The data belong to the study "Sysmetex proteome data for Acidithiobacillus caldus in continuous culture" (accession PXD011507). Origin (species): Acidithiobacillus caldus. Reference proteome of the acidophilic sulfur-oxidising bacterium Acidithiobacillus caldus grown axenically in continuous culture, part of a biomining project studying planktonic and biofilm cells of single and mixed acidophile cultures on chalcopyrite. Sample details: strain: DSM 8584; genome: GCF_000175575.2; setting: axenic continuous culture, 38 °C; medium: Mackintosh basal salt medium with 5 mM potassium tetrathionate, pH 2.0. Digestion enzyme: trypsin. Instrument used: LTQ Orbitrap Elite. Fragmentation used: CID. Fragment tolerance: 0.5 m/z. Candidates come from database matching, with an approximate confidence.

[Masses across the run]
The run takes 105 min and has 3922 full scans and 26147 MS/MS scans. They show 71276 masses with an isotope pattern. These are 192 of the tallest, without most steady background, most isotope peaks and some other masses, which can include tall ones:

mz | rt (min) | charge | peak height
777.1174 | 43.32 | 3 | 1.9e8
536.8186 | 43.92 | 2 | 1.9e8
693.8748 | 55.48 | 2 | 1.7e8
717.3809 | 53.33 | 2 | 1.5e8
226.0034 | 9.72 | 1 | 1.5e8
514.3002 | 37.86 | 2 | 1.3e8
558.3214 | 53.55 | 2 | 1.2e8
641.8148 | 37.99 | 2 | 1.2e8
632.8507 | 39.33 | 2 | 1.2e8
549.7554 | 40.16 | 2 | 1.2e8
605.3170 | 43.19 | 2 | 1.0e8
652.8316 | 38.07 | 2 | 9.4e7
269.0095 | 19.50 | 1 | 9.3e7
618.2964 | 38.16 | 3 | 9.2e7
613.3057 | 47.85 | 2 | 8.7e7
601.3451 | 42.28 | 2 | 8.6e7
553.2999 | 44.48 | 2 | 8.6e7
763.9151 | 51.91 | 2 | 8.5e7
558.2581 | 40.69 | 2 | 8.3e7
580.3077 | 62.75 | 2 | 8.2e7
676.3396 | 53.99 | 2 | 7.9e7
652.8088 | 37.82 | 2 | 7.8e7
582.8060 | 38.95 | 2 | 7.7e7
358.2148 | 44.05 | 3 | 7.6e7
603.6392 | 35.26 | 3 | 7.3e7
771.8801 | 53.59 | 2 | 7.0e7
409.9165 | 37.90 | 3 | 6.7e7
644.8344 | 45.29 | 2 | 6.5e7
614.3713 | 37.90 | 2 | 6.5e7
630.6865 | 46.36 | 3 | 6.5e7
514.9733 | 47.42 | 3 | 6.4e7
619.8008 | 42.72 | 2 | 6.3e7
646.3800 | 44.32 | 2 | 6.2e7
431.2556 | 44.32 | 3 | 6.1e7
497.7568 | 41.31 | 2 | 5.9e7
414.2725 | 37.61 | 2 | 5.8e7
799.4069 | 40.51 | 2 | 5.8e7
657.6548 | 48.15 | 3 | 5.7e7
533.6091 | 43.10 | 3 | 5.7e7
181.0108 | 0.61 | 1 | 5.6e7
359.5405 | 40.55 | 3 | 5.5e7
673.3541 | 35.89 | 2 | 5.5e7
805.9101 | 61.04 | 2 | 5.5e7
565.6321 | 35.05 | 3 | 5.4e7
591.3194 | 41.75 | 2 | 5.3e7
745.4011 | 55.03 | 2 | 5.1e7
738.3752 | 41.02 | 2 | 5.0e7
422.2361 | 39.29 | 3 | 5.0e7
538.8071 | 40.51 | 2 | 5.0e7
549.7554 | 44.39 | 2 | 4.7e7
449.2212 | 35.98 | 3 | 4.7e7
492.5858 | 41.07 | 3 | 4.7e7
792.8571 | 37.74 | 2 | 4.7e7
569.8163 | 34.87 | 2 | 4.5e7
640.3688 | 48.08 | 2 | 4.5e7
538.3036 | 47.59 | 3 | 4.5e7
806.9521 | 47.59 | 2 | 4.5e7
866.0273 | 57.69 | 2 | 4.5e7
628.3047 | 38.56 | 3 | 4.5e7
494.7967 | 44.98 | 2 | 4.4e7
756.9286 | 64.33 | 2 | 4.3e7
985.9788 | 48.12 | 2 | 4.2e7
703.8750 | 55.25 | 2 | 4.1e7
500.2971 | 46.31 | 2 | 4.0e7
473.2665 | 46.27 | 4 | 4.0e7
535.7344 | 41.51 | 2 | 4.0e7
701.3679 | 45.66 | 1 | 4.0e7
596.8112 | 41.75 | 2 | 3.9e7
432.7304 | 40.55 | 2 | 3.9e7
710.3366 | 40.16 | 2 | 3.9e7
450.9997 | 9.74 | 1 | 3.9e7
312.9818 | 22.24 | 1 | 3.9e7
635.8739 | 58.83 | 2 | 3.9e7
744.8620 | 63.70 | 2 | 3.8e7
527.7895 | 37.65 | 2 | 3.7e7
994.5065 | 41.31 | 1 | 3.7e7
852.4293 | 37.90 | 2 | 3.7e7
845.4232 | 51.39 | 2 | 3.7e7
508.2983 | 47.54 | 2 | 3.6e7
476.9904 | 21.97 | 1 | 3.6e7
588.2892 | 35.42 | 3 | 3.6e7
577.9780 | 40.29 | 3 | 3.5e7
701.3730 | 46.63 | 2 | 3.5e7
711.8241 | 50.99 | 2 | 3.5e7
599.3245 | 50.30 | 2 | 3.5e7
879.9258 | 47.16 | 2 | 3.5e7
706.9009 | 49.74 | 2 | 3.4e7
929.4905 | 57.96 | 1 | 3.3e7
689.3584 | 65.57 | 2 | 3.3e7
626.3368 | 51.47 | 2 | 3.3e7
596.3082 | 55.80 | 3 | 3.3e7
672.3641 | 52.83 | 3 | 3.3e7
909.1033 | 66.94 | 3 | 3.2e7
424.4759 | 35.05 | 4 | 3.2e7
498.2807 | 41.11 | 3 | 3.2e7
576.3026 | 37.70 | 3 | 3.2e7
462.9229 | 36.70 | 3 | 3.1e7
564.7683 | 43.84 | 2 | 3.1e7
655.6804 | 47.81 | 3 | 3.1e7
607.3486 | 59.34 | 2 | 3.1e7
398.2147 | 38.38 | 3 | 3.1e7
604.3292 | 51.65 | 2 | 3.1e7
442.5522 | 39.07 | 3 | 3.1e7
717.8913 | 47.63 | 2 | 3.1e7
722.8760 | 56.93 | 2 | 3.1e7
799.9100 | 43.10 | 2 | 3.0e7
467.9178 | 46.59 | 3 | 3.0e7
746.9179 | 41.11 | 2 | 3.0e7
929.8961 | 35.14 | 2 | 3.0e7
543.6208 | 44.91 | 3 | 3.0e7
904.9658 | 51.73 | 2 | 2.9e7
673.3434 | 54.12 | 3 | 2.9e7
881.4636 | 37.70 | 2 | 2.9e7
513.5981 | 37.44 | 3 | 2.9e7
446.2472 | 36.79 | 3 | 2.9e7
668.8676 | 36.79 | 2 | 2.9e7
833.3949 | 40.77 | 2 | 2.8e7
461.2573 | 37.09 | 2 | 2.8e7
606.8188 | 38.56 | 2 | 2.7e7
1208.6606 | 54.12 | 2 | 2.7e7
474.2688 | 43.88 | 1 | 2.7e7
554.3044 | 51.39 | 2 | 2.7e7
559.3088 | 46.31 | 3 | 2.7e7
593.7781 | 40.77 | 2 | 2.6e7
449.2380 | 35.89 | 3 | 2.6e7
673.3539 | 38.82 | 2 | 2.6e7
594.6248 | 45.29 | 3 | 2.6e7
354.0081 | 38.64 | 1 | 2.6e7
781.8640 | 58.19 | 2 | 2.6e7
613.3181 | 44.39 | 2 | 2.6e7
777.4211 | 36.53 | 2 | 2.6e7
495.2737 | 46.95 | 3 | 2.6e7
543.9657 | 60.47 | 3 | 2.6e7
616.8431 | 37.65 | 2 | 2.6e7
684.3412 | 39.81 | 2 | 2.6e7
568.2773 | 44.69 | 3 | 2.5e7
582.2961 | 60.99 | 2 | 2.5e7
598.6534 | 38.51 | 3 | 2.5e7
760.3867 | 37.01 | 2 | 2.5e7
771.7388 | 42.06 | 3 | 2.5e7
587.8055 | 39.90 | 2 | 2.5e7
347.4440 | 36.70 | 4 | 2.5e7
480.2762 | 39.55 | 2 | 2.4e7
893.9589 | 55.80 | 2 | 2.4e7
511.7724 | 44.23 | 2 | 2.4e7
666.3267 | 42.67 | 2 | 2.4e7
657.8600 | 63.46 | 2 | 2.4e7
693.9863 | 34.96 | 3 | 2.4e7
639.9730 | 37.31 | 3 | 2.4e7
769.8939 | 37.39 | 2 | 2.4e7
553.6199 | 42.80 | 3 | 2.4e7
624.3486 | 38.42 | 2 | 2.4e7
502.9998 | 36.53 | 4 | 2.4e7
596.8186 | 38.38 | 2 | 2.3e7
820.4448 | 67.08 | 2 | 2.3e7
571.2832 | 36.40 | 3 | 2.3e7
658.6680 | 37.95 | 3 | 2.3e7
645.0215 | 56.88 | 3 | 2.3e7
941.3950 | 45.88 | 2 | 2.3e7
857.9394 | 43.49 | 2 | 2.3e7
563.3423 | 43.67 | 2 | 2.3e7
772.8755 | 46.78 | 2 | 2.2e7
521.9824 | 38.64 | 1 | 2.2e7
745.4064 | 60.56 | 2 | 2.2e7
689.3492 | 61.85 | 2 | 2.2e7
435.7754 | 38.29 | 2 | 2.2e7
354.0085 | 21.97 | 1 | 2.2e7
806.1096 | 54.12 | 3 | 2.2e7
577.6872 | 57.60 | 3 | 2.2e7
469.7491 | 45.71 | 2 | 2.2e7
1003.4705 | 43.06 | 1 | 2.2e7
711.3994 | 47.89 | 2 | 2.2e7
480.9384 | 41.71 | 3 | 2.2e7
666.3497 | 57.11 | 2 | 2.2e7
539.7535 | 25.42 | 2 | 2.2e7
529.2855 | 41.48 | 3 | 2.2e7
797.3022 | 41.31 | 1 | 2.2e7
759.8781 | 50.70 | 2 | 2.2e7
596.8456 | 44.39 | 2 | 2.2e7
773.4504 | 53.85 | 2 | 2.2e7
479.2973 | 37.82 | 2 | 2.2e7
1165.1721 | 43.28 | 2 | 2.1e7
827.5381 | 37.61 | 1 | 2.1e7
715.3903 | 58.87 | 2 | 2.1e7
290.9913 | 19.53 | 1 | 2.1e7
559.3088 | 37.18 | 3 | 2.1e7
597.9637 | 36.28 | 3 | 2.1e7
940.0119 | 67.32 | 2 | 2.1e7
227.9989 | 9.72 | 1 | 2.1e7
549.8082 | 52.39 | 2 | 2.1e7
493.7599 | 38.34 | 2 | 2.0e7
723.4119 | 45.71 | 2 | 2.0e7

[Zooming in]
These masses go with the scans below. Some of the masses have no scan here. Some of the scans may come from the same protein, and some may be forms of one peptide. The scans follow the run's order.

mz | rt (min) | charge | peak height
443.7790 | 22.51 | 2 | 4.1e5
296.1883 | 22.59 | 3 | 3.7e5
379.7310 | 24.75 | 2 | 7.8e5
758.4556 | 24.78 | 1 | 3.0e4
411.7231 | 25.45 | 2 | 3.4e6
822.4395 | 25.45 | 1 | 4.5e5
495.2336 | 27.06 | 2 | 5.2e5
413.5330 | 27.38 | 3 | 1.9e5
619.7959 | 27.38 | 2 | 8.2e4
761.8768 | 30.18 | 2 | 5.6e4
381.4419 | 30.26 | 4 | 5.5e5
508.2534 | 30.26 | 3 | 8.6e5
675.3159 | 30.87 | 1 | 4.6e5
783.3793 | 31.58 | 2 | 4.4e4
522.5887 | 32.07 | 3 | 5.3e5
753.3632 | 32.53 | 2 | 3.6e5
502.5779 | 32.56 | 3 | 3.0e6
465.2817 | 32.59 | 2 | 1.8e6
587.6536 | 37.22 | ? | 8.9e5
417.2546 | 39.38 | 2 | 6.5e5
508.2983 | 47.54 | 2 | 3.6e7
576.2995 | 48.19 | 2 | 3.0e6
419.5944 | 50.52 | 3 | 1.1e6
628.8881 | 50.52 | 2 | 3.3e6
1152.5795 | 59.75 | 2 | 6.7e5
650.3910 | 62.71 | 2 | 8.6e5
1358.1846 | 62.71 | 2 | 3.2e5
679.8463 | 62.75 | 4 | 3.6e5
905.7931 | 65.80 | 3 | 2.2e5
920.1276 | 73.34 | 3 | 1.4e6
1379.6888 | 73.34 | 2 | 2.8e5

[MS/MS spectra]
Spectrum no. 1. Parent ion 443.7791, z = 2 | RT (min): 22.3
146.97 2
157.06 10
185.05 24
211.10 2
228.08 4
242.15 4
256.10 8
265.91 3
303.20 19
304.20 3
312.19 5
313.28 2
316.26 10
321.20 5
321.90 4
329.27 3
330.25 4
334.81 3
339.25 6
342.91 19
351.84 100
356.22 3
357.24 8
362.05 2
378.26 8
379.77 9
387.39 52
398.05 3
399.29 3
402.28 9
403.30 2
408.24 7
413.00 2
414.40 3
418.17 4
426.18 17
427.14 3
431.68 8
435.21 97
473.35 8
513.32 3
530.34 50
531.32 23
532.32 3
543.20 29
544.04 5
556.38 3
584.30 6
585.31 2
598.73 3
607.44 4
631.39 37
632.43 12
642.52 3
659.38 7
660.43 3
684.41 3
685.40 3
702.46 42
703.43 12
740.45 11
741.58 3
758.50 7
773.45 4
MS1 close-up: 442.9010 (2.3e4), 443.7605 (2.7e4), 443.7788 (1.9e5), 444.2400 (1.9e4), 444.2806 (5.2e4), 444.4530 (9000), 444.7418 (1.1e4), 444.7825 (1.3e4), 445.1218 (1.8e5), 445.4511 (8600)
Peptide matches: {"LAATGAVRK": 0.99}
Source protein: Fructose-1,6-bisphosphate aldolase (BAE27_14750, A0A1E7YIX5)
Ions assigned: 157.06 is a2+, 185.05 is b2+, 228.08 is a3+, 256.10 is b3+, 303.20 is y2+, 316.26 is y6++, 339.25 is b4-H2O+, 342.91 is y7-H2O++, 351.84 is y7++, 357.24 is b4+, 378.26 is y8-H2O++, 387.39 is y8++, 402.28 is y3+, 403.30 is y3+ iso1, 435.21 is precursor-H2O++, 473.35 is y4+, 513.32 is y5-NH3+, 530.34 is y5+, 531.32 is y5+ iso1, 556.38 is a7+, 584.30 is b7+, 585.31 is b7+ iso1, 631.39 is y6+, 632.43 is y6+ iso1, 684.41 is y7-H2O+, 702.46 is y7+, 703.43 is y7+ iso1, 740.45 is b8+, 741.58 is b8+ iso1, 773.45 is y8+

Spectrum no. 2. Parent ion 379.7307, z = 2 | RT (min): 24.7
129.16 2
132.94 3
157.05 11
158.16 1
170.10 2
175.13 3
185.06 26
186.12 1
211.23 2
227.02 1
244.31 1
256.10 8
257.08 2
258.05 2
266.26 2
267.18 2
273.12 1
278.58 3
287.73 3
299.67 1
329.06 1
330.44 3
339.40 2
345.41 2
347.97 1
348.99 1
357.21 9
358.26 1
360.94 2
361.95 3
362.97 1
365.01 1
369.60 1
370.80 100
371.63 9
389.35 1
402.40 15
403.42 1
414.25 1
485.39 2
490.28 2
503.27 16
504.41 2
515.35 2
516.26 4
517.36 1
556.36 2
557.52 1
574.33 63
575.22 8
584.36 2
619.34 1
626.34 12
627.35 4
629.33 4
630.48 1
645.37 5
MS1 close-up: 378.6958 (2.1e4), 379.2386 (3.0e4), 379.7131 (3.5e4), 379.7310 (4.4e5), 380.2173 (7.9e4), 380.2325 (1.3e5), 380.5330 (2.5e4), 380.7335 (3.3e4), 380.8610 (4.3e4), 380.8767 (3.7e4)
Relative to scan 1, this peptide measures about 128.10 Da lighter. Shared peaks include scan 1's b2+, b4+ and b7+. Moved by the same mass, divided by the ion's charge: that scan's y2+ to 175.13 (y1+ here), y5+ to 402.40 (y4+ here), y6+ to 503.27 (y5+ here), y7+ to 574.33 (y6+ here), y7++ to 287.73 (y6++ here).
Peptide matches: {"LAATGAVR": 0.99}
Source protein: Fructose-1,6-bisphosphate aldolase (BAE27_14750, A0A1E7YIX5)
Ions assigned: 157.05 is a2+ or y1-H2O+, 175.13 is y1+, 185.06 is b2+, 287.73 is y6++, 357.21 is b4+, 358.26 is b4+ iso1, 370.80 is precursor-H2O++, 402.40 is y4+, 403.42 is y4+ iso1, 503.27 is y5+, 504.41 is y5+ iso1, 574.33 is y6+, 575.22 is y6+ iso1, 584.36 is b7+, 645.37 is y7+

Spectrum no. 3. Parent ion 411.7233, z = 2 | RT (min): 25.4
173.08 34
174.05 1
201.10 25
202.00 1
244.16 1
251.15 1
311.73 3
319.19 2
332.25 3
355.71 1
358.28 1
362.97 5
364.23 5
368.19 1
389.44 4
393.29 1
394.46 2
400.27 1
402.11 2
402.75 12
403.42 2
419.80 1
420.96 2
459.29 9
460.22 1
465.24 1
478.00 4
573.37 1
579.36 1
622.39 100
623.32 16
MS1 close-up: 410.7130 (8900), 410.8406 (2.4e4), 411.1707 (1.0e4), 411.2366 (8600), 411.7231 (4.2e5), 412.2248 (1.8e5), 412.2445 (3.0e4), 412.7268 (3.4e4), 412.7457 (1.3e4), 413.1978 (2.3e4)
Peptide matches: {"SLYTNPK": 0.99}
Source protein: Fructose-1,6-bisphosphate aldolase (BAE27_14750, A0A1E7YIX5)
Ions assigned: 173.08 is a2+, 201.10 is b2+, 311.73 is y5++, 364.23 is b3+, 402.75 is precursor-H2O++, 459.29 is y4+, 460.22 is y4+ iso1, 622.39 is y5+, 623.32 is y5+ iso1

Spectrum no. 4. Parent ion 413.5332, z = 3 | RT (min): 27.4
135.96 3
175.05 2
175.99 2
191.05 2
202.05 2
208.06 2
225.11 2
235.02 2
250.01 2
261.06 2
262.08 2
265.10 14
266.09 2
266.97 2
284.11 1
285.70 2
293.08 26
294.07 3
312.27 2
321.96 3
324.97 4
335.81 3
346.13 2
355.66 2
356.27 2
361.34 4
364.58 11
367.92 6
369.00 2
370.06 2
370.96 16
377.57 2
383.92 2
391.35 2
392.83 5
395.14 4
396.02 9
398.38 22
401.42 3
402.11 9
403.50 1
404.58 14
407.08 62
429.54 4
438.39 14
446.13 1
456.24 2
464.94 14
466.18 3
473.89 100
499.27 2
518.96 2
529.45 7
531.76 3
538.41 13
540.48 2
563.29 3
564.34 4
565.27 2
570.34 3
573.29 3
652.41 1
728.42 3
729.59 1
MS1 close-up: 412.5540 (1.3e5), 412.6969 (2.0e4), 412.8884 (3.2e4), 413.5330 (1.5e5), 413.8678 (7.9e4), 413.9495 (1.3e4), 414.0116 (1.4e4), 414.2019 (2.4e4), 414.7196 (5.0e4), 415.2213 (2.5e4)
Peptide matches: {"YEAFGTAGHASK": 0.99}
Source protein: Fructose-1,6-bisphosphate aldolase (BAE27_14750, A0A1E7YIX5)
Ions assigned: 265.10 is a2+, 293.08 is b2+, 364.58 is y8++, 370.96 is b7++, 438.39 is y9++, 464.94 is y10-H2O++, 473.89 is y10++, 499.27 is y5+, 538.41 is y11++, 570.34 is y6+, 728.42 is y8+, 729.59 is y8+ iso1

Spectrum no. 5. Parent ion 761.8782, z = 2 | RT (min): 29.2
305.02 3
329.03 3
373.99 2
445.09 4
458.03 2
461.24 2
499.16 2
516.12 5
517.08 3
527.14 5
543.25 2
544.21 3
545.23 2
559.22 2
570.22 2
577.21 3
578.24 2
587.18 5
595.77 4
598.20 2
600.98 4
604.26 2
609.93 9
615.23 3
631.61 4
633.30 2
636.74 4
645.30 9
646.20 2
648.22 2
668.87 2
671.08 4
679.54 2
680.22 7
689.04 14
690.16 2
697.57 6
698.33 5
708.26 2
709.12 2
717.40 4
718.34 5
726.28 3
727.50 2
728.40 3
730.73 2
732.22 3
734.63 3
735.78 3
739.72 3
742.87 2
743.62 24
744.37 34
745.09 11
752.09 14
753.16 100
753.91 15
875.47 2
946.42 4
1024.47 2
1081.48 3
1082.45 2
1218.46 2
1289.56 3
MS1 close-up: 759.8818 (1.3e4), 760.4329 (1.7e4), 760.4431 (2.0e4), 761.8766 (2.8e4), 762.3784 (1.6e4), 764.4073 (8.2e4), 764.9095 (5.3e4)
Relative to scan 4, this peptide measures about 284.16 Da heavier. Recurring here: scan 4's y5+, y6+ and y8+. Moved by the same mass: scan 4's b2+ to 577.21 (b4+ here).
Peptide matches: {"QRYEAFGTAGHASK": 0.99}
Source protein: Fructose-1,6-bisphosphate aldolase (BAE27_14750, A0A1E7YIX5)
Ions assigned: 305.02 is y3+, 499.16 is y5+, 559.22 is b4-H2O+, 570.22 is y6+, 577.21 is b4+, 609.93 is b11++, 645.30 is b12++, 648.22 is b5+, 689.04 is b13++ or y13-H2O++, 728.40 is y8+, 753.16 is precursor-H2O++, 946.42 is y10+, 1024.47 is b9+, 1081.48 is b10+, 1082.45 is b10+ iso1, 1289.56 is b12+

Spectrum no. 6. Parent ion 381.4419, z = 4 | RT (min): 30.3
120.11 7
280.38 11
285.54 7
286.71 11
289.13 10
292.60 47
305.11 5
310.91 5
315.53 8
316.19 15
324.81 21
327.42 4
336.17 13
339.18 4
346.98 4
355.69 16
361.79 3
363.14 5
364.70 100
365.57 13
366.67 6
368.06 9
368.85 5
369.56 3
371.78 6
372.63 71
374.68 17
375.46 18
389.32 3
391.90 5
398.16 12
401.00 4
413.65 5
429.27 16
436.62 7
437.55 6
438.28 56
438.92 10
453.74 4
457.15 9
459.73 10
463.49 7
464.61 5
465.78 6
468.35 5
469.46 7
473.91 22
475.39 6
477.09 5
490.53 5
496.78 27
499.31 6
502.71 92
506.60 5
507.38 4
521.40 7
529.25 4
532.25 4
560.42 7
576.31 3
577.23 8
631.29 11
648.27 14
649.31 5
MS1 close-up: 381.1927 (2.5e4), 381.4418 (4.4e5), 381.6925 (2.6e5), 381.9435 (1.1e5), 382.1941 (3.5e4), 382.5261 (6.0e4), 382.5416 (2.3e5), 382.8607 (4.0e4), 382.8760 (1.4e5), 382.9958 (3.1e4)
The same neutral mass as scan 5, at another charge. Shared peaks include scan 5's b4+, b5+, y3+ and y5+.
Peptide matches: {"QRYEAFGTAGHASK": 0.99}
Source protein: Fructose-1,6-bisphosphate aldolase (BAE27_14750, A0A1E7YIX5)
Ions assigned: 120.11 is imm(F), 289.13 is b4++, 292.60 is y9+++, 305.11 is y3+, 324.81 is b5++, 336.17 is y7++, 364.70 is y8++, 398.16 is b6++, 429.27 is y9-H2O++, 438.28 is y9++, 459.73 is b13+++ or y13-H2O+++, 473.91 is y10++, 499.31 is y5+, 577.23 is b4+, 631.29 is b5-NH3+, 648.27 is b5+, 649.31 is b5+ iso1

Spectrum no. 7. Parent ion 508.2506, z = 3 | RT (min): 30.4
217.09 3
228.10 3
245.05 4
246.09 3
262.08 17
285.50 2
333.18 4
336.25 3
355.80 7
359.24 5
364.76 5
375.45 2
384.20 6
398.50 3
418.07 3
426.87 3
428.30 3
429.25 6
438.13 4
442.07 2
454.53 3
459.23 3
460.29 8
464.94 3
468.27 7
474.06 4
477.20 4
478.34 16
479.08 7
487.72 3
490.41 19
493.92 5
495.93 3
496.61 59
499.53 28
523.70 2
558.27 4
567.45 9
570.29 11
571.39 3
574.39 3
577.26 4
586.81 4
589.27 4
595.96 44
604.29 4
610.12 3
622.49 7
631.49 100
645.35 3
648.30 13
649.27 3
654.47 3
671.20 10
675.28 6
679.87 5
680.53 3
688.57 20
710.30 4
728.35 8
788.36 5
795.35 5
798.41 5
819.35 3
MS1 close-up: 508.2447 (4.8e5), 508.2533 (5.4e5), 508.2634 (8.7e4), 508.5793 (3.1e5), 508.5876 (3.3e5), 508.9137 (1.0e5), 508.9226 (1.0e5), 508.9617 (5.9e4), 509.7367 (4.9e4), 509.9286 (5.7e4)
Same neutral mass as scan 5, at another charge. Shared peaks include that scan's b4+, b5+, y6+ and y8+.
Peptide matches: {"QRYEAFGTAGHASK": 0.90}
Source protein: Fructose-1,6-bisphosphate aldolase (BAE27_14750, A0A1E7YIX5)
Ions assigned: 477.20 is b8++, 570.29 is y6+, 571.39 is y6+ iso1, 577.26 is b4+, 648.30 is b5+, 649.27 is b5+ iso1, 671.20 is y7+, 728.35 is y8+, 795.35 is b6+

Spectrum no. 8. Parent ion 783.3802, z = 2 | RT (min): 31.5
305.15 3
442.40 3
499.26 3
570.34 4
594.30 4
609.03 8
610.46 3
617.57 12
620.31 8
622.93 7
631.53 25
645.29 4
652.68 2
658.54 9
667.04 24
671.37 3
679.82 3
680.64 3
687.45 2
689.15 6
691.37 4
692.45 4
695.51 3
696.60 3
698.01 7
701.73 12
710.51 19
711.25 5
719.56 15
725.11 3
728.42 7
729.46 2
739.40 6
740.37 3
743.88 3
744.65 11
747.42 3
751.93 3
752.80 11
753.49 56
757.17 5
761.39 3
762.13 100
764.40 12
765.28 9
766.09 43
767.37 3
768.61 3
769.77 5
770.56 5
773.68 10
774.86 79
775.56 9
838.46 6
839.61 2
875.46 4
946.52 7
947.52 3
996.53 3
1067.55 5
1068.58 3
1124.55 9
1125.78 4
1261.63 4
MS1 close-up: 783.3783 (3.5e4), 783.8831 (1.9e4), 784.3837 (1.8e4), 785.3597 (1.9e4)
Relative to scan 5, the neutral mass is about 43.00 Da heavier. Shared peaks include scan 5's y3+, y5+, y6+, y8+ and y10+. Shifted by that mass, divided by the ion's charge: that scan's b4+ to 620.31, b5+ to 691.37, b9+ to 1067.55, b10+ to 1124.55, b11++ to 631.53.
Peptide matches: {"(carb)-QRYEAFGTAGHASK": 0.85, "something else": 0.15}
Source protein: Fructose-1,6-bisphosphate aldolase (BAE27_14750, A0A1E7YIX5)
Ions assigned: 305.15 is y3+, 442.40 is y4+, 499.26 is y5+, 570.34 is y6+, 620.31 is b4+, 631.53 is b11++, 667.04 is b12++, 671.37 is y7+, 691.37 is b5+, 698.01 is y13++, 710.51 is b13++ or y8-H2O+, 728.42 is y8+, 729.46 is y8+ iso1, 774.86 is precursor-H2O++, 838.46 is b6+, 839.61 is b6+ iso1, 875.46 is y9+, 946.52 is y10+, 947.52 is y10+ iso1, 996.53 is b8+, 1067.55 is b9+, 1068.58 is b9+ iso1, 1124.55 is b10+, 1261.63 is b11+

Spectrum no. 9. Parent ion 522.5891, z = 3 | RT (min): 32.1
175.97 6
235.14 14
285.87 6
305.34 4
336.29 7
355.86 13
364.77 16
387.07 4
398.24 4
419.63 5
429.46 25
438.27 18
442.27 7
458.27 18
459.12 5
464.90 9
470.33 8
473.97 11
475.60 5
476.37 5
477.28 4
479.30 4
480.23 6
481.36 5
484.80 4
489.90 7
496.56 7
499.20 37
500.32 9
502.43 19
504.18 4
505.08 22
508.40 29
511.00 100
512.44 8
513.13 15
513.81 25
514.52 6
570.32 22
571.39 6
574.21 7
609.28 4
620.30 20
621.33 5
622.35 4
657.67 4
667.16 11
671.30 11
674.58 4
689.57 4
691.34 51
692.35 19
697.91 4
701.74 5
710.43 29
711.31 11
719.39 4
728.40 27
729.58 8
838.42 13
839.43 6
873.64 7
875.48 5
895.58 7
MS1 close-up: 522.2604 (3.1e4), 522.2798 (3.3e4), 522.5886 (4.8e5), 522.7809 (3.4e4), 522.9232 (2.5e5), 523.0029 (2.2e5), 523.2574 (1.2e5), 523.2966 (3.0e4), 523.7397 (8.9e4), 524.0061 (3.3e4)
Same neutral mass as scan 8, at another charge. Shared peaks include scan 8's y3+, y4+, y5+, y6+, y7+, y8+, y9+ and y13++.
Peptide matches: {"(carb)-QRYEAFGTAGHASK": 0.80, "something else": 0.20}
Source protein: Fructose-1,6-bisphosphate aldolase (BAE27_14750, A0A1E7YIX5), if the peptide is right
Ions assigned: 305.34 is y3+, 336.29 is y7++, 355.86 is y8-H2O++, 364.77 is y8++, 429.46 is y9-H2O++, 438.27 is y9++, 442.27 is y4+, 473.97 is y10++ or b13+++, 499.20 is y5+, 500.32 is y5+ iso1, 570.32 is y6+, 571.39 is y6+ iso1, 620.30 is b4+, 621.33 is b4+ iso1, 667.16 is b12++, 671.30 is y7+, 691.34 is b5+, 692.35 is b5+ iso1, 697.91 is y13++, 710.43 is b13++, 728.40 is y8+, 729.58 is y8+ iso1, 838.42 is b6+, 839.43 is b6+ iso1, 875.48 is y9+

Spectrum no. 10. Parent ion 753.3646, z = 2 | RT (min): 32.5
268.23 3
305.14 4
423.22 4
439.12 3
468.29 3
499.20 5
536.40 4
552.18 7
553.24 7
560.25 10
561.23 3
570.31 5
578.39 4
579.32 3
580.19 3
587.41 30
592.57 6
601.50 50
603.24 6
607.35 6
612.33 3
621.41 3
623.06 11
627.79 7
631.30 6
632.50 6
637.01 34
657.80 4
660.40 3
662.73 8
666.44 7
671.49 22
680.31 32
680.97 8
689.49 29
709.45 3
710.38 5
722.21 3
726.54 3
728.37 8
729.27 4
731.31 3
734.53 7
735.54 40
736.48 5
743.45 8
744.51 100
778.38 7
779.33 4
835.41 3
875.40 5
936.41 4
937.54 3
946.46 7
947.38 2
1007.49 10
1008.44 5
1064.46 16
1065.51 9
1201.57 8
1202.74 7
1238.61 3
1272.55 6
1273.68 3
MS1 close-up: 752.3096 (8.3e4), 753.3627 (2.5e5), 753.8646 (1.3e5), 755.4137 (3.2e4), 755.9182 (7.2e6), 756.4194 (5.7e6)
Compared with scan 7, the neutral mass is about 17.02 Da lighter. Recurring here: that scan's y6+, y7+ and y8+. Moved by the same mass: scan 7's b4+ to 560.25, b5+ to 631.30, b6+ to 778.38.
Peptide matches: {"(pyro)-QRYEAFGTAGHASK": 0.99}
Source protein: Fructose-1,6-bisphosphate aldolase (BAE27_14750, A0A1E7YIX5)
Ions assigned: 268.23 is b2+, 305.14 is y3+, 499.20 is y5+, 553.24 is y6-NH3+, 560.25 is b4+, 561.23 is b4+ iso1, 570.31 is y6+, 601.50 is b11++, 603.24 is a5+, 631.30 is b5+, 637.01 is b12++, 671.49 is y7+, 680.31 is b13++, 710.38 is y8-H2O+, 728.37 is y8+, 729.27 is y8+ iso1, 744.51 is precursor-H2O++, 778.38 is b6+, 779.33 is b6+ iso1, 835.41 is b7+, 875.40 is y9+, 936.41 is b8+, 937.54 is b8+ iso1, 946.46 is y10+, 947.38 is y10+ iso1, 1007.49 is b9+, 1008.44 is b9+ iso1, 1064.46 is b10+, 1065.51 is b10+ iso1, 1201.57 is b11+, 1202.74 is b11+ iso1, 1238.61 is y12+, 1272.55 is b12+, 1273.68 is b12+ iso1

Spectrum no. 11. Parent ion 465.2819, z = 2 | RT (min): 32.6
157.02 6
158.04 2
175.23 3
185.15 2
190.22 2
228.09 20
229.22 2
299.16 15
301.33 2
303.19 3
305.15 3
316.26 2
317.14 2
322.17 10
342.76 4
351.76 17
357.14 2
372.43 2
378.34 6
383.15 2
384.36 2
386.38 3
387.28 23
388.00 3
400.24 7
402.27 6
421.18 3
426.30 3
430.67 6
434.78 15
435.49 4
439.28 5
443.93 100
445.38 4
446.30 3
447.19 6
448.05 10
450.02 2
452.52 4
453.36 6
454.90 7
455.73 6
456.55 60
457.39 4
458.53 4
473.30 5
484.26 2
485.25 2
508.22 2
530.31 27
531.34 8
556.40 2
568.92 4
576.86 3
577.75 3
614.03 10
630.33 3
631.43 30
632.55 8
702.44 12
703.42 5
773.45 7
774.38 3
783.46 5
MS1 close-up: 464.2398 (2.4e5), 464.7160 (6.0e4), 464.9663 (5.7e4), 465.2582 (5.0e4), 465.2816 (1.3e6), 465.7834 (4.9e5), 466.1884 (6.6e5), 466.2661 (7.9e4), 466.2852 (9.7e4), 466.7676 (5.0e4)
Compared with scan 1, this peptide measures about 43.01 Da heavier. Recurring here: that scan's y3+, y4+, y5+, y6+, y7+, y7++, y8+ and y8++. Moved by the same mass: scan 1's b2+ to 228.09, b3+ to 299.16, b4+ to 400.24, b8+ to 783.46.
Peptide matches: {"(carb)-LAATGAVRK": 0.90}
Source protein: Fructose-1,6-bisphosphate aldolase (BAE27_14750, A0A1E7YIX5)
Ions assigned: 157.02 is b1+, 228.09 is b2+, 299.16 is b3+, 303.19 is y2+, 351.76 is y7++, 387.28 is y8++, 400.24 is b4+, 402.27 is y3+, 439.28 is b5-H2O+, 456.55 is precursor-H2O++, 473.30 is y4+, 530.31 is y5+, 531.34 is y5+ iso1, 631.43 is y6+, 632.55 is y6+ iso1, 702.44 is y7+, 703.42 is y7+ iso1, 773.45 is y8+, 774.38 is y8+ iso1, 783.46 is b8+

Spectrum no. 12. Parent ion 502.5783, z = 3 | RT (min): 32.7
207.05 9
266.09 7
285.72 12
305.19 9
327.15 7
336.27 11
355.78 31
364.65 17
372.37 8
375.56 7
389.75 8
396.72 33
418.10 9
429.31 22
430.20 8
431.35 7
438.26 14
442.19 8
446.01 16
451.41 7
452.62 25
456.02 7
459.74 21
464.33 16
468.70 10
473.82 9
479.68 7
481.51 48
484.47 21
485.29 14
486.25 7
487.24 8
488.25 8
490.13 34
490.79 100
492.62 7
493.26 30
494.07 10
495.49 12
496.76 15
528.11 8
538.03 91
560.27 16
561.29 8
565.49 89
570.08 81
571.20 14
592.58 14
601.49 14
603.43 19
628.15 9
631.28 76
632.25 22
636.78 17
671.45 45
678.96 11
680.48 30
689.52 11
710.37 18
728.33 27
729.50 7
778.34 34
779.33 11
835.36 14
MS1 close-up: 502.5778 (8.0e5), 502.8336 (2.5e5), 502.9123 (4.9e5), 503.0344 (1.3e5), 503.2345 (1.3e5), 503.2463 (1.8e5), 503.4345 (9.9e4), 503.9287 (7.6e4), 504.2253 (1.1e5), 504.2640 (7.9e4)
Same neutral mass as scan 10, at another charge and at about the same time. Shared peaks include scan 10's b5+, b6+, b7+, b11++, b12++, b13++, y3+ and y8+.
Peptide matches: {"(pyro)-QRYEAFGTAGHASK": 0.99}
Source protein: Fructose-1,6-bisphosphate aldolase (BAE27_14750, A0A1E7YIX5)
Ions assigned: 285.72 is y6++, 305.19 is y3+, 327.15 is y7-H2O++, 336.27 is y7++, 364.65 is y8++, 389.75 is b6++, 418.10 is b7++, 438.26 is y9++, 442.19 is y4+, 468.70 is b8++, 473.82 is y10++, 496.76 is precursor-H2O+++, 538.03 is y11++, 560.27 is b4+, 601.49 is b11++, 631.28 is b5+, 632.25 is b5+ iso1, 636.78 is b12++, 671.45 is y7+ or b13-H2O++, 680.48 is b13++, 710.37 is y8-H2O+, 728.33 is y8+, 729.50 is y8+ iso1, 778.34 is b6+, 779.33 is b6+ iso1, 835.36 is b7+

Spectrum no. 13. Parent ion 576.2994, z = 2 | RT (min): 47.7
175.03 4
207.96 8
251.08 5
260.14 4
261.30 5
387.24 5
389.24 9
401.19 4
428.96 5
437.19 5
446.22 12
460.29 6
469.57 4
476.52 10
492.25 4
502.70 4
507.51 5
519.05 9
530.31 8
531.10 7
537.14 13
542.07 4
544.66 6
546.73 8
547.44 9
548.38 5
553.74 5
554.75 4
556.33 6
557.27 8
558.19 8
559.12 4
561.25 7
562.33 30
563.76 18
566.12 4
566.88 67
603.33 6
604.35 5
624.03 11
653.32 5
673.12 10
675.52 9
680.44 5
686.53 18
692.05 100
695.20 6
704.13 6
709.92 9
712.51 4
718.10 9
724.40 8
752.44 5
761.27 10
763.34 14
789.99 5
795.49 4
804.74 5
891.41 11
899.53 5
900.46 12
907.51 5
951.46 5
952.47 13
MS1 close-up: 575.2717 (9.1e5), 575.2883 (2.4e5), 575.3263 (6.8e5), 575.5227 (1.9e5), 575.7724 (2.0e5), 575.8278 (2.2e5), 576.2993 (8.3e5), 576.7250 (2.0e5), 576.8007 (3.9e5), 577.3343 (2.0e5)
Peptide matches: {"FLQASLDAMR": 0.99}
Source protein: Fructose-1,6-bisphosphate aldolase (BAE27_14750, A0A1E7YIX5)
Ions assigned: 175.03 is y1+, 389.24 is b3+, 446.22 is y8++, 460.29 is b4+, 492.25 is y4+, 502.70 is y9++, 530.31 is b5-NH3+, 566.88 is precursor-H2O++, 763.34 is y7+, 891.41 is y8+

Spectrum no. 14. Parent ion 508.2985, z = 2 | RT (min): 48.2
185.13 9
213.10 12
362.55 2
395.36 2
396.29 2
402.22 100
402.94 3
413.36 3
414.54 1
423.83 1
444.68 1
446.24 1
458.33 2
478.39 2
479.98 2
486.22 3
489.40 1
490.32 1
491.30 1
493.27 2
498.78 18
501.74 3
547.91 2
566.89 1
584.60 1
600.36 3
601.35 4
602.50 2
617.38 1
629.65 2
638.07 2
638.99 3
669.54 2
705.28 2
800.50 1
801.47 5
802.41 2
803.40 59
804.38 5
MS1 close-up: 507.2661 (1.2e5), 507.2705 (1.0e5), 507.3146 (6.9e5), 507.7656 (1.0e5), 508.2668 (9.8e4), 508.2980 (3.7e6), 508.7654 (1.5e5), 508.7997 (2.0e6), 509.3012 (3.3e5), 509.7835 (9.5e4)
Peptide matches: {"VIPLDTMVK": 0.45, "something else": 0.55}
Source protein: Fructose-1,6-bisphosphate aldolase (BAE27_14750, A0A1E7YIX5), if the peptide is right
Ions assigned: 185.13 is a2+, 213.10 is b2+, 395.36 is a4+, 402.22 is y7++, 803.40 is y7+, 804.38 is y7+ iso1

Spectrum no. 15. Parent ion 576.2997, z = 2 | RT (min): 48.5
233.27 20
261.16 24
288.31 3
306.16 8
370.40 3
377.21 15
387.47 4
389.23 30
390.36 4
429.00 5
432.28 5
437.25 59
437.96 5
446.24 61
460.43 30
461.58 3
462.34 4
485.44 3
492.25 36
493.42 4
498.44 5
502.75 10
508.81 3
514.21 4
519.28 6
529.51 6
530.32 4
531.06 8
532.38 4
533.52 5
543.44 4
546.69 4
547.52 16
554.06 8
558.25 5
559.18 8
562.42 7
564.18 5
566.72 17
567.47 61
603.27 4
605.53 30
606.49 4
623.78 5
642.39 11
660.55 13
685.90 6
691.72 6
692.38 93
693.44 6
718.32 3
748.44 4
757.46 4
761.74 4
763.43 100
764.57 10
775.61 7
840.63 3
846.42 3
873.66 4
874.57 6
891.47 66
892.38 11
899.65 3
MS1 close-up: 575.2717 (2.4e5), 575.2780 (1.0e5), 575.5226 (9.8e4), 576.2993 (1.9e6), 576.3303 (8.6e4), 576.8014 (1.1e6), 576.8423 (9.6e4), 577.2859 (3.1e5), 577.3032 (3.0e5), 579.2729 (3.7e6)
Same precursor as scan 13. Shared peaks include that scan's b3+, b4+, y4+, y7+, y8+, y8++ and y9++.
Peptide matches: {"FLQASLDAMR": 0.99}
Source protein: Fructose-1,6-bisphosphate aldolase (BAE27_14750, A0A1E7YIX5)
Ions assigned: 233.27 is a2+, 261.16 is b2+, 306.16 is y2+, 377.21 is y3+, 389.23 is b3+, 390.36 is b3+ iso1, 432.28 is a4+, 446.24 is y8++, 460.43 is b4+, 461.58 is b4+ iso1, 492.25 is y4+, 493.42 is y4+ iso1, 502.75 is y9++, 519.28 is a5+, 567.47 is precursor-H2O++, 605.53 is y5+, 606.49 is y5+ iso1, 642.39 is b6-H2O+, 660.55 is b6+, 692.38 is y6+, 693.44 is y6+ iso1, 757.46 is b7-H2O+, 763.43 is y7+, 764.57 is y7+ iso1, 846.42 is b8+, 891.47 is y8+, 892.38 is y8+ iso1

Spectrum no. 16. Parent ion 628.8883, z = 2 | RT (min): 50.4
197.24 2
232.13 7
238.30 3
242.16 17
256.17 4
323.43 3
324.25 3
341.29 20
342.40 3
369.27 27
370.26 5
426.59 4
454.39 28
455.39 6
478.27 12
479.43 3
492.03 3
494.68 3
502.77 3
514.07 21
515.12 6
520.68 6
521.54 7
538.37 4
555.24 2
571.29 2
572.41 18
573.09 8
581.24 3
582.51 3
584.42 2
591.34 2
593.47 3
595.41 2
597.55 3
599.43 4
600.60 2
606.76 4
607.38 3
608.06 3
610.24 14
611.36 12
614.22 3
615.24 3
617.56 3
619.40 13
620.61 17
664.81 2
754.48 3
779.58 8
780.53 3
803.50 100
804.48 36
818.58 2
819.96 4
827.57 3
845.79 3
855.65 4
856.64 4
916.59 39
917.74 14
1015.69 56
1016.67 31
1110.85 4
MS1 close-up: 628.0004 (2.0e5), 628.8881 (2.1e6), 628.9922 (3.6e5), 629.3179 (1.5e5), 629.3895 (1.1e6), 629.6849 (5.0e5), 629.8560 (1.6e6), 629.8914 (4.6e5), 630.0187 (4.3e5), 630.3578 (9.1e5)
Peptide matches: {"IKVIPLDTMVK": 0.99}
Source protein: Fructose-1,6-bisphosphate aldolase (BAE27_14750, A0A1E7YIX5)
Ions assigned: 242.16 is b2+, 323.43 is b3-H2O+, 341.29 is b3+, 454.39 is b4+, 455.39 is b4+ iso1, 478.27 is y4+, 479.43 is y4+ iso1, 572.41 is y10++, 593.47 is y5+, 779.58 is b7+, 780.53 is b7+ iso1, 803.50 is y7+, 804.48 is y7+ iso1, 916.59 is y8+, 917.74 is y8+ iso1, 1015.69 is y9+, 1016.67 is y9+ iso1, 1110.85 is b10+

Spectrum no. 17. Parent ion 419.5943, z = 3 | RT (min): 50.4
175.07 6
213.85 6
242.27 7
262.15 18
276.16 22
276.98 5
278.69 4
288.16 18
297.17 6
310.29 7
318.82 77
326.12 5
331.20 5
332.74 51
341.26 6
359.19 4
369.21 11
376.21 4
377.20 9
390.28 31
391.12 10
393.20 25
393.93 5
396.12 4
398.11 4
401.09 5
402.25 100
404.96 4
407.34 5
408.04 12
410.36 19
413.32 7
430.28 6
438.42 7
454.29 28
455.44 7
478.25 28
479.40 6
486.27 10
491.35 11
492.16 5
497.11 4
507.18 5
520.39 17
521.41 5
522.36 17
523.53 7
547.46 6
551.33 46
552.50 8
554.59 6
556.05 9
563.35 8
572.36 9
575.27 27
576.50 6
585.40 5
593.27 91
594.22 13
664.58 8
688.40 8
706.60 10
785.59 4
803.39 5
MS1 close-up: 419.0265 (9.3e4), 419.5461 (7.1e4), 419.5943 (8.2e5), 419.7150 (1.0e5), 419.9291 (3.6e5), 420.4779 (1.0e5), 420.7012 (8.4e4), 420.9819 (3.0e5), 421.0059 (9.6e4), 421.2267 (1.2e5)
The same neutral mass as scan 16, at another charge and at about the same time. Recurring here: scan 16's b2+, b3+, b4+, y4+, y5+, y7+ and y10++.
Peptide matches: {"IKVIPLDTMVK": 0.99}
Source protein: Fructose-1,6-bisphosphate aldolase (BAE27_14750, A0A1E7YIX5)
Ions assigned: 242.27 is b2+, 276.16 is b5++, 288.16 is y5-H2O++, 297.17 is y5++, 332.74 is b6++, 341.26 is b3+, 359.19 is y3-H2O+, 377.20 is y3+, 390.28 is b7++, 393.20 is y7-H2O++, 402.25 is y7++, 454.29 is b4+, 455.44 is b4+ iso1, 478.25 is y4+, 479.40 is y4+ iso1, 551.33 is b5+, 552.50 is b5+ iso1, 556.05 is b10++, 572.36 is y10++, 575.27 is y5-H2O+, 593.27 is y5+, 594.22 is y5+ iso1, 664.58 is b6+, 688.40 is y6-H2O+, 803.39 is y7+

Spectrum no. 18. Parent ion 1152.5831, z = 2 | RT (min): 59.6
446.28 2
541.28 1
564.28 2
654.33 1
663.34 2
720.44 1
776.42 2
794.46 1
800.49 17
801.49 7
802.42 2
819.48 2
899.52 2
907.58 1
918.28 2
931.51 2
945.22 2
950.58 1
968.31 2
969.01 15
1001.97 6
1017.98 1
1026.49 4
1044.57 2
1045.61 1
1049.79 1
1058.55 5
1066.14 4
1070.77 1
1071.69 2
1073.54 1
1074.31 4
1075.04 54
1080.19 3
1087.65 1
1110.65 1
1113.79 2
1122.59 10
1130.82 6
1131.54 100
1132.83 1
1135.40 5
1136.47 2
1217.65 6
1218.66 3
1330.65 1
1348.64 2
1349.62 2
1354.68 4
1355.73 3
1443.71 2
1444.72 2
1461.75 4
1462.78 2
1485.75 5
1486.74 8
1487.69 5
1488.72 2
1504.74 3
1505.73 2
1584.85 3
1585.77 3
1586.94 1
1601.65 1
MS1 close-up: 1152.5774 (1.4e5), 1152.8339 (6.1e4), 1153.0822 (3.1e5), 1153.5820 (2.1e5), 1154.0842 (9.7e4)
Peptide matches: {"(carb)-IPDTHLVMHGSSSVPQEWLK": 0.80, "something else": 0.20}
Source protein: Fructose-1,6-bisphosphate aldolase (BAE27_14750, A0A1E7YIX5), if the peptide is right
Ions assigned: 446.28 is y3+, 800.49 is y6+, 899.52 is y7+, 1026.49 is y18++, 1073.54 is y9+, 1217.65 is y11+, 1218.66 is y11+ iso1, 1354.68 is y12+, 1355.73 is y12+ iso1, 1485.75 is y13+, 1486.74 is b14-H2O+, 1487.69 is b14-H2O+ iso1, 1504.74 is b14+, 1505.73 is b14+ iso1, 1584.85 is y14+, 1585.77 is y14+ iso1

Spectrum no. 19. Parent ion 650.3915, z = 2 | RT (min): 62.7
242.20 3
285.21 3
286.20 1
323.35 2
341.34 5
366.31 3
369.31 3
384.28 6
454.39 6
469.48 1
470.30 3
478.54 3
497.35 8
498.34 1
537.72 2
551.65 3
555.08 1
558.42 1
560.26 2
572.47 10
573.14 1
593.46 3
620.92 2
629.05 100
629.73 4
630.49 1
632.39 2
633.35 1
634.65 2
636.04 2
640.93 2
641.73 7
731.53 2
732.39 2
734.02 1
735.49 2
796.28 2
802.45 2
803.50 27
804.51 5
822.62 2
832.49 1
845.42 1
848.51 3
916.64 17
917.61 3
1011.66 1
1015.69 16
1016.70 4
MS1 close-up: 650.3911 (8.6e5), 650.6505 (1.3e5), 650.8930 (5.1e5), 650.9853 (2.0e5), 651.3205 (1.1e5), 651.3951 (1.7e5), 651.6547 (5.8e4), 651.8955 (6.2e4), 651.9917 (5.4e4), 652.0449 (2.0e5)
Compared with scan 16, the neutral mass is about 43.01 Da heavier. Recurring here: scan 16's y4+, y5+, y7+, y8+, y9+ and y10++. Shifted by that mass: that scan's b2+ to 285.21, b3+ to 384.28, b4+ to 497.35.
Peptide matches: {"(carb)-IKVIPLDTMVK": 0.85, "something else": 0.15}
Source protein: Fructose-1,6-bisphosphate aldolase (BAE27_14750, A0A1E7YIX5)
Ions assigned: 285.21 is b2+, 366.31 is b3-H2O+, 384.28 is b3+, 478.54 is y4+, 497.35 is b4+, 498.34 is b4+ iso1, 572.47 is y10++, 593.46 is y5+, 803.50 is y7+, 916.64 is y8+, 917.61 is y8+ iso1, 1015.69 is y9+, 1016.70 is y9+ iso1

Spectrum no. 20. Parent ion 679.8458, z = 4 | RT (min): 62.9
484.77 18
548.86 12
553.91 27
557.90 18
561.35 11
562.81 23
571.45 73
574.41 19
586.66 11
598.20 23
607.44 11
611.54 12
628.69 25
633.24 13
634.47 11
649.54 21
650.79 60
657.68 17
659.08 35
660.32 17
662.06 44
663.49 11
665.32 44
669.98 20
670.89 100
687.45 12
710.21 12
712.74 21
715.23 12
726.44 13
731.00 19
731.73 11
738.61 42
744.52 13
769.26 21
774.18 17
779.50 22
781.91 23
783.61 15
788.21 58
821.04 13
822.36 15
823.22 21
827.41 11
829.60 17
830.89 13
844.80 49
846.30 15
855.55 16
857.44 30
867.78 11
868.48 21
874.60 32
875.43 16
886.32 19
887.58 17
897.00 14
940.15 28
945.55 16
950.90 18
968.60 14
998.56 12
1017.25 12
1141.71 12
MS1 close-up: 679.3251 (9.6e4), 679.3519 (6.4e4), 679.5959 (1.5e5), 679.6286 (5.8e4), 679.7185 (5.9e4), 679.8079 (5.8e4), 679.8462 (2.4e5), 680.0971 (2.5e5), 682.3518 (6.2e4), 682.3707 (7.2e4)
Peptide matches: {"VIHEFGGDIGETYGVPVEEIQEGIK as its M+1 isotope": 0.99}
Source protein: Fructose-1,6-bisphosphate aldolase (BAE27_14750, A0A1E7YIX5)
Ions assigned: 484.77 is b9++, 571.45 is y10++, 574.41 is y5+, 649.54 is y12++, 665.32 is b6-H2O+, 687.45 is y6+, 731.00 is y13++, 738.61 is b14++, 788.21 is b15++, 874.60 is y16++, 945.55 is y8+, 968.60 is b9+, 1017.25 is y19++, 1141.71 is y10+

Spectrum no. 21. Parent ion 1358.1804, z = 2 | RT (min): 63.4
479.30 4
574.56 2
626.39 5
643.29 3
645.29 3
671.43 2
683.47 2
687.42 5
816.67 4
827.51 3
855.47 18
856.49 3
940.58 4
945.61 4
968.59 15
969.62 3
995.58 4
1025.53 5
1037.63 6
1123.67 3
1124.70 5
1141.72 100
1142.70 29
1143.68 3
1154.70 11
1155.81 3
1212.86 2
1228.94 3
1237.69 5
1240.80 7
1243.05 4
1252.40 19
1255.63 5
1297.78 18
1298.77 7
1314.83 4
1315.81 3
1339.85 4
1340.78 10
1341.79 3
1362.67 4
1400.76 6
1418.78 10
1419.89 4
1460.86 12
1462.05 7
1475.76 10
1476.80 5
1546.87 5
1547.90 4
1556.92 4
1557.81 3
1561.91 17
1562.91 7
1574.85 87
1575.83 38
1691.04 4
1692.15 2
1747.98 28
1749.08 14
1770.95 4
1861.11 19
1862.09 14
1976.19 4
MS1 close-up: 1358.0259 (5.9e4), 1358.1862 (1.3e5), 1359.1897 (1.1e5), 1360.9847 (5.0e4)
Peptide matches: {"VIHEFGGDIGETYGVPVEEIQEGIK": 0.99}
Source protein: Fructose-1,6-bisphosphate aldolase (BAE27_14750, A0A1E7YIX5)
Ions assigned: 479.30 is b4+, 574.56 is y5+, 626.39 is b5+, 683.47 is b6+, 687.42 is y6+, 816.67 is y7+, 827.51 is a8+, 855.47 is b8+, 856.49 is b8+ iso1, 940.58 is a9+, 945.61 is y8+, 968.59 is b9+, 969.62 is b9+ iso1, 1025.53 is b10+, 1123.67 is y10-H2O+, 1124.70 is y10-NH3+, 1141.72 is y10+, 1142.70 is y10+ iso1, 1154.70 is b11+, 1155.81 is b11+ iso1, 1237.69 is b12-H2O+, 1240.80 is y11+, 1252.40 is y23++, 1255.63 is b12+, 1297.78 is y12+, 1298.77 is y12+ iso1, 1400.76 is b13-H2O+, 1418.78 is b13+, 1419.89 is b13+ iso1, 1460.86 is y13+, 1462.05 is y13+ iso1, 1475.76 is b14+, 1476.80 is b14+ iso1, 1546.87 is a15+, 1556.92 is b15-H2O+, 1557.81 is b15-H2O+ iso1, 1561.91 is y14+, 1562.91 is y14+ iso1, 1574.85 is b15+, 1575.83 is b15+ iso1, 1691.04 is y15+, 1692.15 is y15+ iso1, 1747.98 is y16+, 1749.08 is y16+ iso1, 1770.95 is b17+, 1861.11 is y17+, 1862.09 is y17+ iso1, 1976.19 is y18+

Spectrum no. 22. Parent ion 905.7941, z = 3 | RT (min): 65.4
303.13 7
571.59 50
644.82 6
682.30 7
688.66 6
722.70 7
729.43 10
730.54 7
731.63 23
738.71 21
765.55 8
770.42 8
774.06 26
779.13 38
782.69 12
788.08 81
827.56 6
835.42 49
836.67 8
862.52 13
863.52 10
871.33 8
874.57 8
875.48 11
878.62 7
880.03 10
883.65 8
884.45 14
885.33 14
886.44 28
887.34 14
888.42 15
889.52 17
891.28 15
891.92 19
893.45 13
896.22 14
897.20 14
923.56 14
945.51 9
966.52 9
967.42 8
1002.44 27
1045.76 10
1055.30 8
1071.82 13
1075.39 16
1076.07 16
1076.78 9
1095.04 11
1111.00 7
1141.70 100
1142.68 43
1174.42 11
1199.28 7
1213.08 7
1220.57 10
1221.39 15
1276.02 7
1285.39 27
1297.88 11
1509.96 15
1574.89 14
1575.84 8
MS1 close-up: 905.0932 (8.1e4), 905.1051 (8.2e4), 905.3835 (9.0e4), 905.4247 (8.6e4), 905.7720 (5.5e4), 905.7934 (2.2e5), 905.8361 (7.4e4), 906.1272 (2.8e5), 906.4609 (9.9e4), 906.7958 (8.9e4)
The same neutral mass as scan 21, at another charge, but 2 min later. Recurring here: scan 21's b15+, y8+, y10+ and y12+.
Peptide matches: {"VIHEFGGDIGETYGVPVEEIQEGIK": 0.90}
Source protein: Fructose-1,6-bisphosphate aldolase (BAE27_14750, A0A1E7YIX5)
Ions assigned: 571.59 is y10++, 729.43 is b14-H2O++, 738.71 is b14++, 779.13 is b15-H2O++, 788.08 is b15++, 835.42 is y23+++, 874.57 is y16++, 886.44 is b17++, 945.51 is y8+, 1045.76 is y20++, 1071.82 is b20++, 1141.70 is y10+, 1142.68 is y10+ iso1, 1276.02 is b24-H2O++, 1285.39 is b24++, 1297.88 is y12+, 1574.89 is b15+, 1575.84 is b15+ iso1

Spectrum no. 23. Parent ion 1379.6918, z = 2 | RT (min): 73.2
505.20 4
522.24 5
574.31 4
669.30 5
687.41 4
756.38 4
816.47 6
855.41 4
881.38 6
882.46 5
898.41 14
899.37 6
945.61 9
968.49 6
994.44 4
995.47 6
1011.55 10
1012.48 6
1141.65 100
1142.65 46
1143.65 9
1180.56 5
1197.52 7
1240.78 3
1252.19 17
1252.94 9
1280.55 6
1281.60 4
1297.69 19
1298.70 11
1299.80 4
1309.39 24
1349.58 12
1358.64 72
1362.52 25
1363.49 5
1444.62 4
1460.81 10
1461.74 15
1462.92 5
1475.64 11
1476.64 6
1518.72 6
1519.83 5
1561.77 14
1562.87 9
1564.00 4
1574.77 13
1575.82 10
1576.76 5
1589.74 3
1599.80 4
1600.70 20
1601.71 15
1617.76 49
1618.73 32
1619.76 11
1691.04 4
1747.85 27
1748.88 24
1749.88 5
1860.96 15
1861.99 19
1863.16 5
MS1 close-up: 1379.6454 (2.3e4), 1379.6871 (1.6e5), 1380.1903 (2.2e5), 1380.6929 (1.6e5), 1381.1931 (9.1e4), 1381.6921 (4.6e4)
Against scan 22, the neutral mass is about 43.01 Da heavier. Shared peaks include that scan's y8+, y10+ and y12+. Moved by the same mass: that scan's b15+ to 1617.76.
Peptide matches: {"(carb)-VIHEFGGDIGETYGVPVEEIQEGIK": 0.85, "something else": 0.15}
Source protein: Fructose-1,6-bisphosphate aldolase (BAE27_14750, A0A1E7YIX5)
Ions assigned: 505.20 is b4-NH3+, 522.24 is b4+, 574.31 is y5+, 669.30 is b5+, 687.41 is y6+, 816.47 is y7+, 881.38 is b8-NH3+, 898.41 is b8+, 899.37 is b8+ iso1, 945.61 is y8+, 994.44 is b9-NH3+, 1011.55 is b9+, 1012.48 is b9+ iso1, 1141.65 is y10+, 1142.65 is y10+ iso1, 1180.56 is b11-NH3+, 1197.52 is b11+, 1240.78 is y11+, 1252.19 is y23++, 1280.55 is b12-H2O+, 1297.69 is y12+, 1444.62 is b13-NH3+, 1460.81 is y13+, 1461.74 is b13+, 1462.92 is b13+ iso1, 1518.72 is b14+, 1519.83 is b14+ iso1, 1561.77 is y14+, 1562.87 is y14+ iso1, 1589.74 is a15+, 1599.80 is b15-H2O+, 1600.70 is b15-NH3+, 1601.71 is b15-NH3+ iso1, 1617.76 is b15+, 1618.73 is b15+ iso1, 1747.85 is y16+, 1748.88 is y16+ iso1, 1860.96 is y17+, 1861.99 is y17+ iso1

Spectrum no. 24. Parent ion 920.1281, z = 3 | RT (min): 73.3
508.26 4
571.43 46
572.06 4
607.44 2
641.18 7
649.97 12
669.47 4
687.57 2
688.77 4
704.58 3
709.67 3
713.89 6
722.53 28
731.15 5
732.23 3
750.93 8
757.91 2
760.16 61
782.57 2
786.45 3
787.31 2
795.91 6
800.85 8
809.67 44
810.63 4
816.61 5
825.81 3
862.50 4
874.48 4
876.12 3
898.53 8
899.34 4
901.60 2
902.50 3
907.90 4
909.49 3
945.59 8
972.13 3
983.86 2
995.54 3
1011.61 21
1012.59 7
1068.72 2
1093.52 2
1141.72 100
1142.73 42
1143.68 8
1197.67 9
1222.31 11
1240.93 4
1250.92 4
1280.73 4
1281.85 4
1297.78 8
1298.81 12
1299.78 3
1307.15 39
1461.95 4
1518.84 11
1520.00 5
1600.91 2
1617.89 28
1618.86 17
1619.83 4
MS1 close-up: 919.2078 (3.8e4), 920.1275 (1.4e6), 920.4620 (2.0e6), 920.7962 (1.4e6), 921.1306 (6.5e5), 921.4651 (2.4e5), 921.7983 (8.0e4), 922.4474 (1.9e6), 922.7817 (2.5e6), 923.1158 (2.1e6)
Same neutral mass as scan 23, in a different charge state and at about the same time. Shared peaks include scan 23's b14+, b15+, y6+, y7+, y8+, y10+, y11+ and y12+.
Peptide matches: {"(carb)-VIHEFGGDIGETYGVPVEEIQEGIK": 0.75, "something else": 0.25}
Source protein: Fructose-1,6-bisphosphate aldolase (BAE27_14750, A0A1E7YIX5), if the peptide is right
Ions assigned: 571.43 is y10++, 687.57 is y6+, 731.15 is y13++, 750.93 is b14-H2O++, 760.16 is b14++, 800.85 is b15-H2O++ or b15-NH3++, 809.67 is b15++, 816.61 is y7+, 874.48 is y16++, 898.53 is b8+, 899.34 is b8+ iso1, 945.59 is y8+, 972.13 is b18++, 1011.61 is b9+, 1012.59 is b9+ iso1, 1068.72 is b10+, 1141.72 is y10+, 1142.73 is y10+ iso1, 1197.67 is b11+, 1240.93 is y11+, 1297.78 is y12+, 1298.81 is b12+, 1518.84 is b14+, 1520.00 is b14+ iso1, 1617.89 is b15+, 1618.86 is b15+ iso1

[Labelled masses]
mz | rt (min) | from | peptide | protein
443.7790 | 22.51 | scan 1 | LAATGAVRK | Fructose-1,6-bisphosphate aldolase (A0A1E7YIX5)
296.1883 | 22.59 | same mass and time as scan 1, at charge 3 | LAATGAVRK | Fructose-1,6-bisphosphate aldolase (A0A1E7YIX5)
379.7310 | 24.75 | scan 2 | LAATGAVR | Fructose-1,6-bisphosphate aldolase (A0A1E7YIX5)
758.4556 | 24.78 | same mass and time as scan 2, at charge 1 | LAATGAVR | Fructose-1,6-bisphosphate aldolase (A0A1E7YIX5)
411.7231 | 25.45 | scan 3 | SLYTNPK | Fructose-1,6-bisphosphate aldolase (A0A1E7YIX5)
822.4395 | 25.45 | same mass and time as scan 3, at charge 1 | SLYTNPK | Fructose-1,6-bisphosphate aldolase (A0A1E7YIX5)
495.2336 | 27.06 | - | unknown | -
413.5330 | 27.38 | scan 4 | YEAFGTAGHASK | Fructose-1,6-bisphosphate aldolase (A0A1E7YIX5)
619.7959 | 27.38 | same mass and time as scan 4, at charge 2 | YEAFGTAGHASK | Fructose-1,6-bisphosphate aldolase (A0A1E7YIX5)
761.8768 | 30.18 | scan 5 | QRYEAFGTAGHASK | Fructose-1,6-bisphosphate aldolase (A0A1E7YIX5)
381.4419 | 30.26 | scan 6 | QRYEAFGTAGHASK | Fructose-1,6-bisphosphate aldolase (A0A1E7YIX5)
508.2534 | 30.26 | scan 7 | QRYEAFGTAGHASK | Fructose-1,6-bisphosphate aldolase (A0A1E7YIX5)
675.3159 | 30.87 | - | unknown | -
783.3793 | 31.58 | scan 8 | (carb)-QRYEAFGTAGHASK | Fructose-1,6-bisphosphate aldolase (A0A1E7YIX5)
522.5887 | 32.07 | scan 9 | (carb)-QRYEAFGTAGHASK (uncertain) | Fructose-1,6-bisphosphate aldolase (A0A1E7YIX5), if the peptide is right
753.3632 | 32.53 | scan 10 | (pyro)-QRYEAFGTAGHASK | Fructose-1,6-bisphosphate aldolase (A0A1E7YIX5)
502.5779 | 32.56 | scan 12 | (pyro)-QRYEAFGTAGHASK | Fructose-1,6-bisphosphate aldolase (A0A1E7YIX5)
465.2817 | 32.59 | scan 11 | (carb)-LAATGAVRK | Fructose-1,6-bisphosphate aldolase (A0A1E7YIX5)
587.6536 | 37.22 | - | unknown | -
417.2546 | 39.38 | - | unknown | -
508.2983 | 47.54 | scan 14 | VIPLDTMVK (only a guess) | Fructose-1,6-bisphosphate aldolase (A0A1E7YIX5), if the peptide is right
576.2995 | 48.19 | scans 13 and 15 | FLQASLDAMR | Fructose-1,6-bisphosphate aldolase (A0A1E7YIX5)
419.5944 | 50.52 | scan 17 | IKVIPLDTMVK | Fructose-1,6-bisphosphate aldolase (A0A1E7YIX5)
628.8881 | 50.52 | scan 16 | IKVIPLDTMVK | Fructose-1,6-bisphosphate aldolase (A0A1E7YIX5)
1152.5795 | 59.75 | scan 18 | (carb)-IPDTHLVMHGSSSVPQEWLK (uncertain) | Fructose-1,6-bisphosphate aldolase (A0A1E7YIX5), if the peptide is right
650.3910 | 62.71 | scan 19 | (carb)-IKVIPLDTMVK | Fructose-1,6-bisphosphate aldolase (A0A1E7YIX5)
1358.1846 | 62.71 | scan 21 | VIHEFGGDIGETYGVPVEEIQEGIK | Fructose-1,6-bisphosphate aldolase (A0A1E7YIX5)
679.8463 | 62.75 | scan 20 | VIHEFGGDIGETYGVPVEEIQEGIK as its M+1 isotope | Fructose-1,6-bisphosphate aldolase (A0A1E7YIX5)
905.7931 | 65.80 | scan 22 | VIHEFGGDIGETYGVPVEEIQEGIK | Fructose-1,6-bisphosphate aldolase (A0A1E7YIX5)
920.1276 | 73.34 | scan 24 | (carb)-VIHEFGGDIGETYGVPVEEIQEGIK (uncertain) | Fructose-1,6-bisphosphate aldolase (A0A1E7YIX5), if the peptide is right
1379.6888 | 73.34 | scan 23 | (carb)-VIHEFGGDIGETYGVPVEEIQEGIK | Fructose-1,6-bisphosphate aldolase (A0A1E7YIX5)

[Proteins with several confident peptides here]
- Scans 1, 2, 3, 4, 5, 6, 7, 8, 10, 11, 12, 13, 15, 16, 17, 19, 20, 21, 22 and 23: 8 peptides of Fructose-1,6-bisphosphate aldolase (BAE27_14750, A0A1E7YIX5). These scans cover residues 244-268, 282-297, 304-313 and 318-342 of its 356 residues. Scans 9, 14, 18 and 24 may belong here too.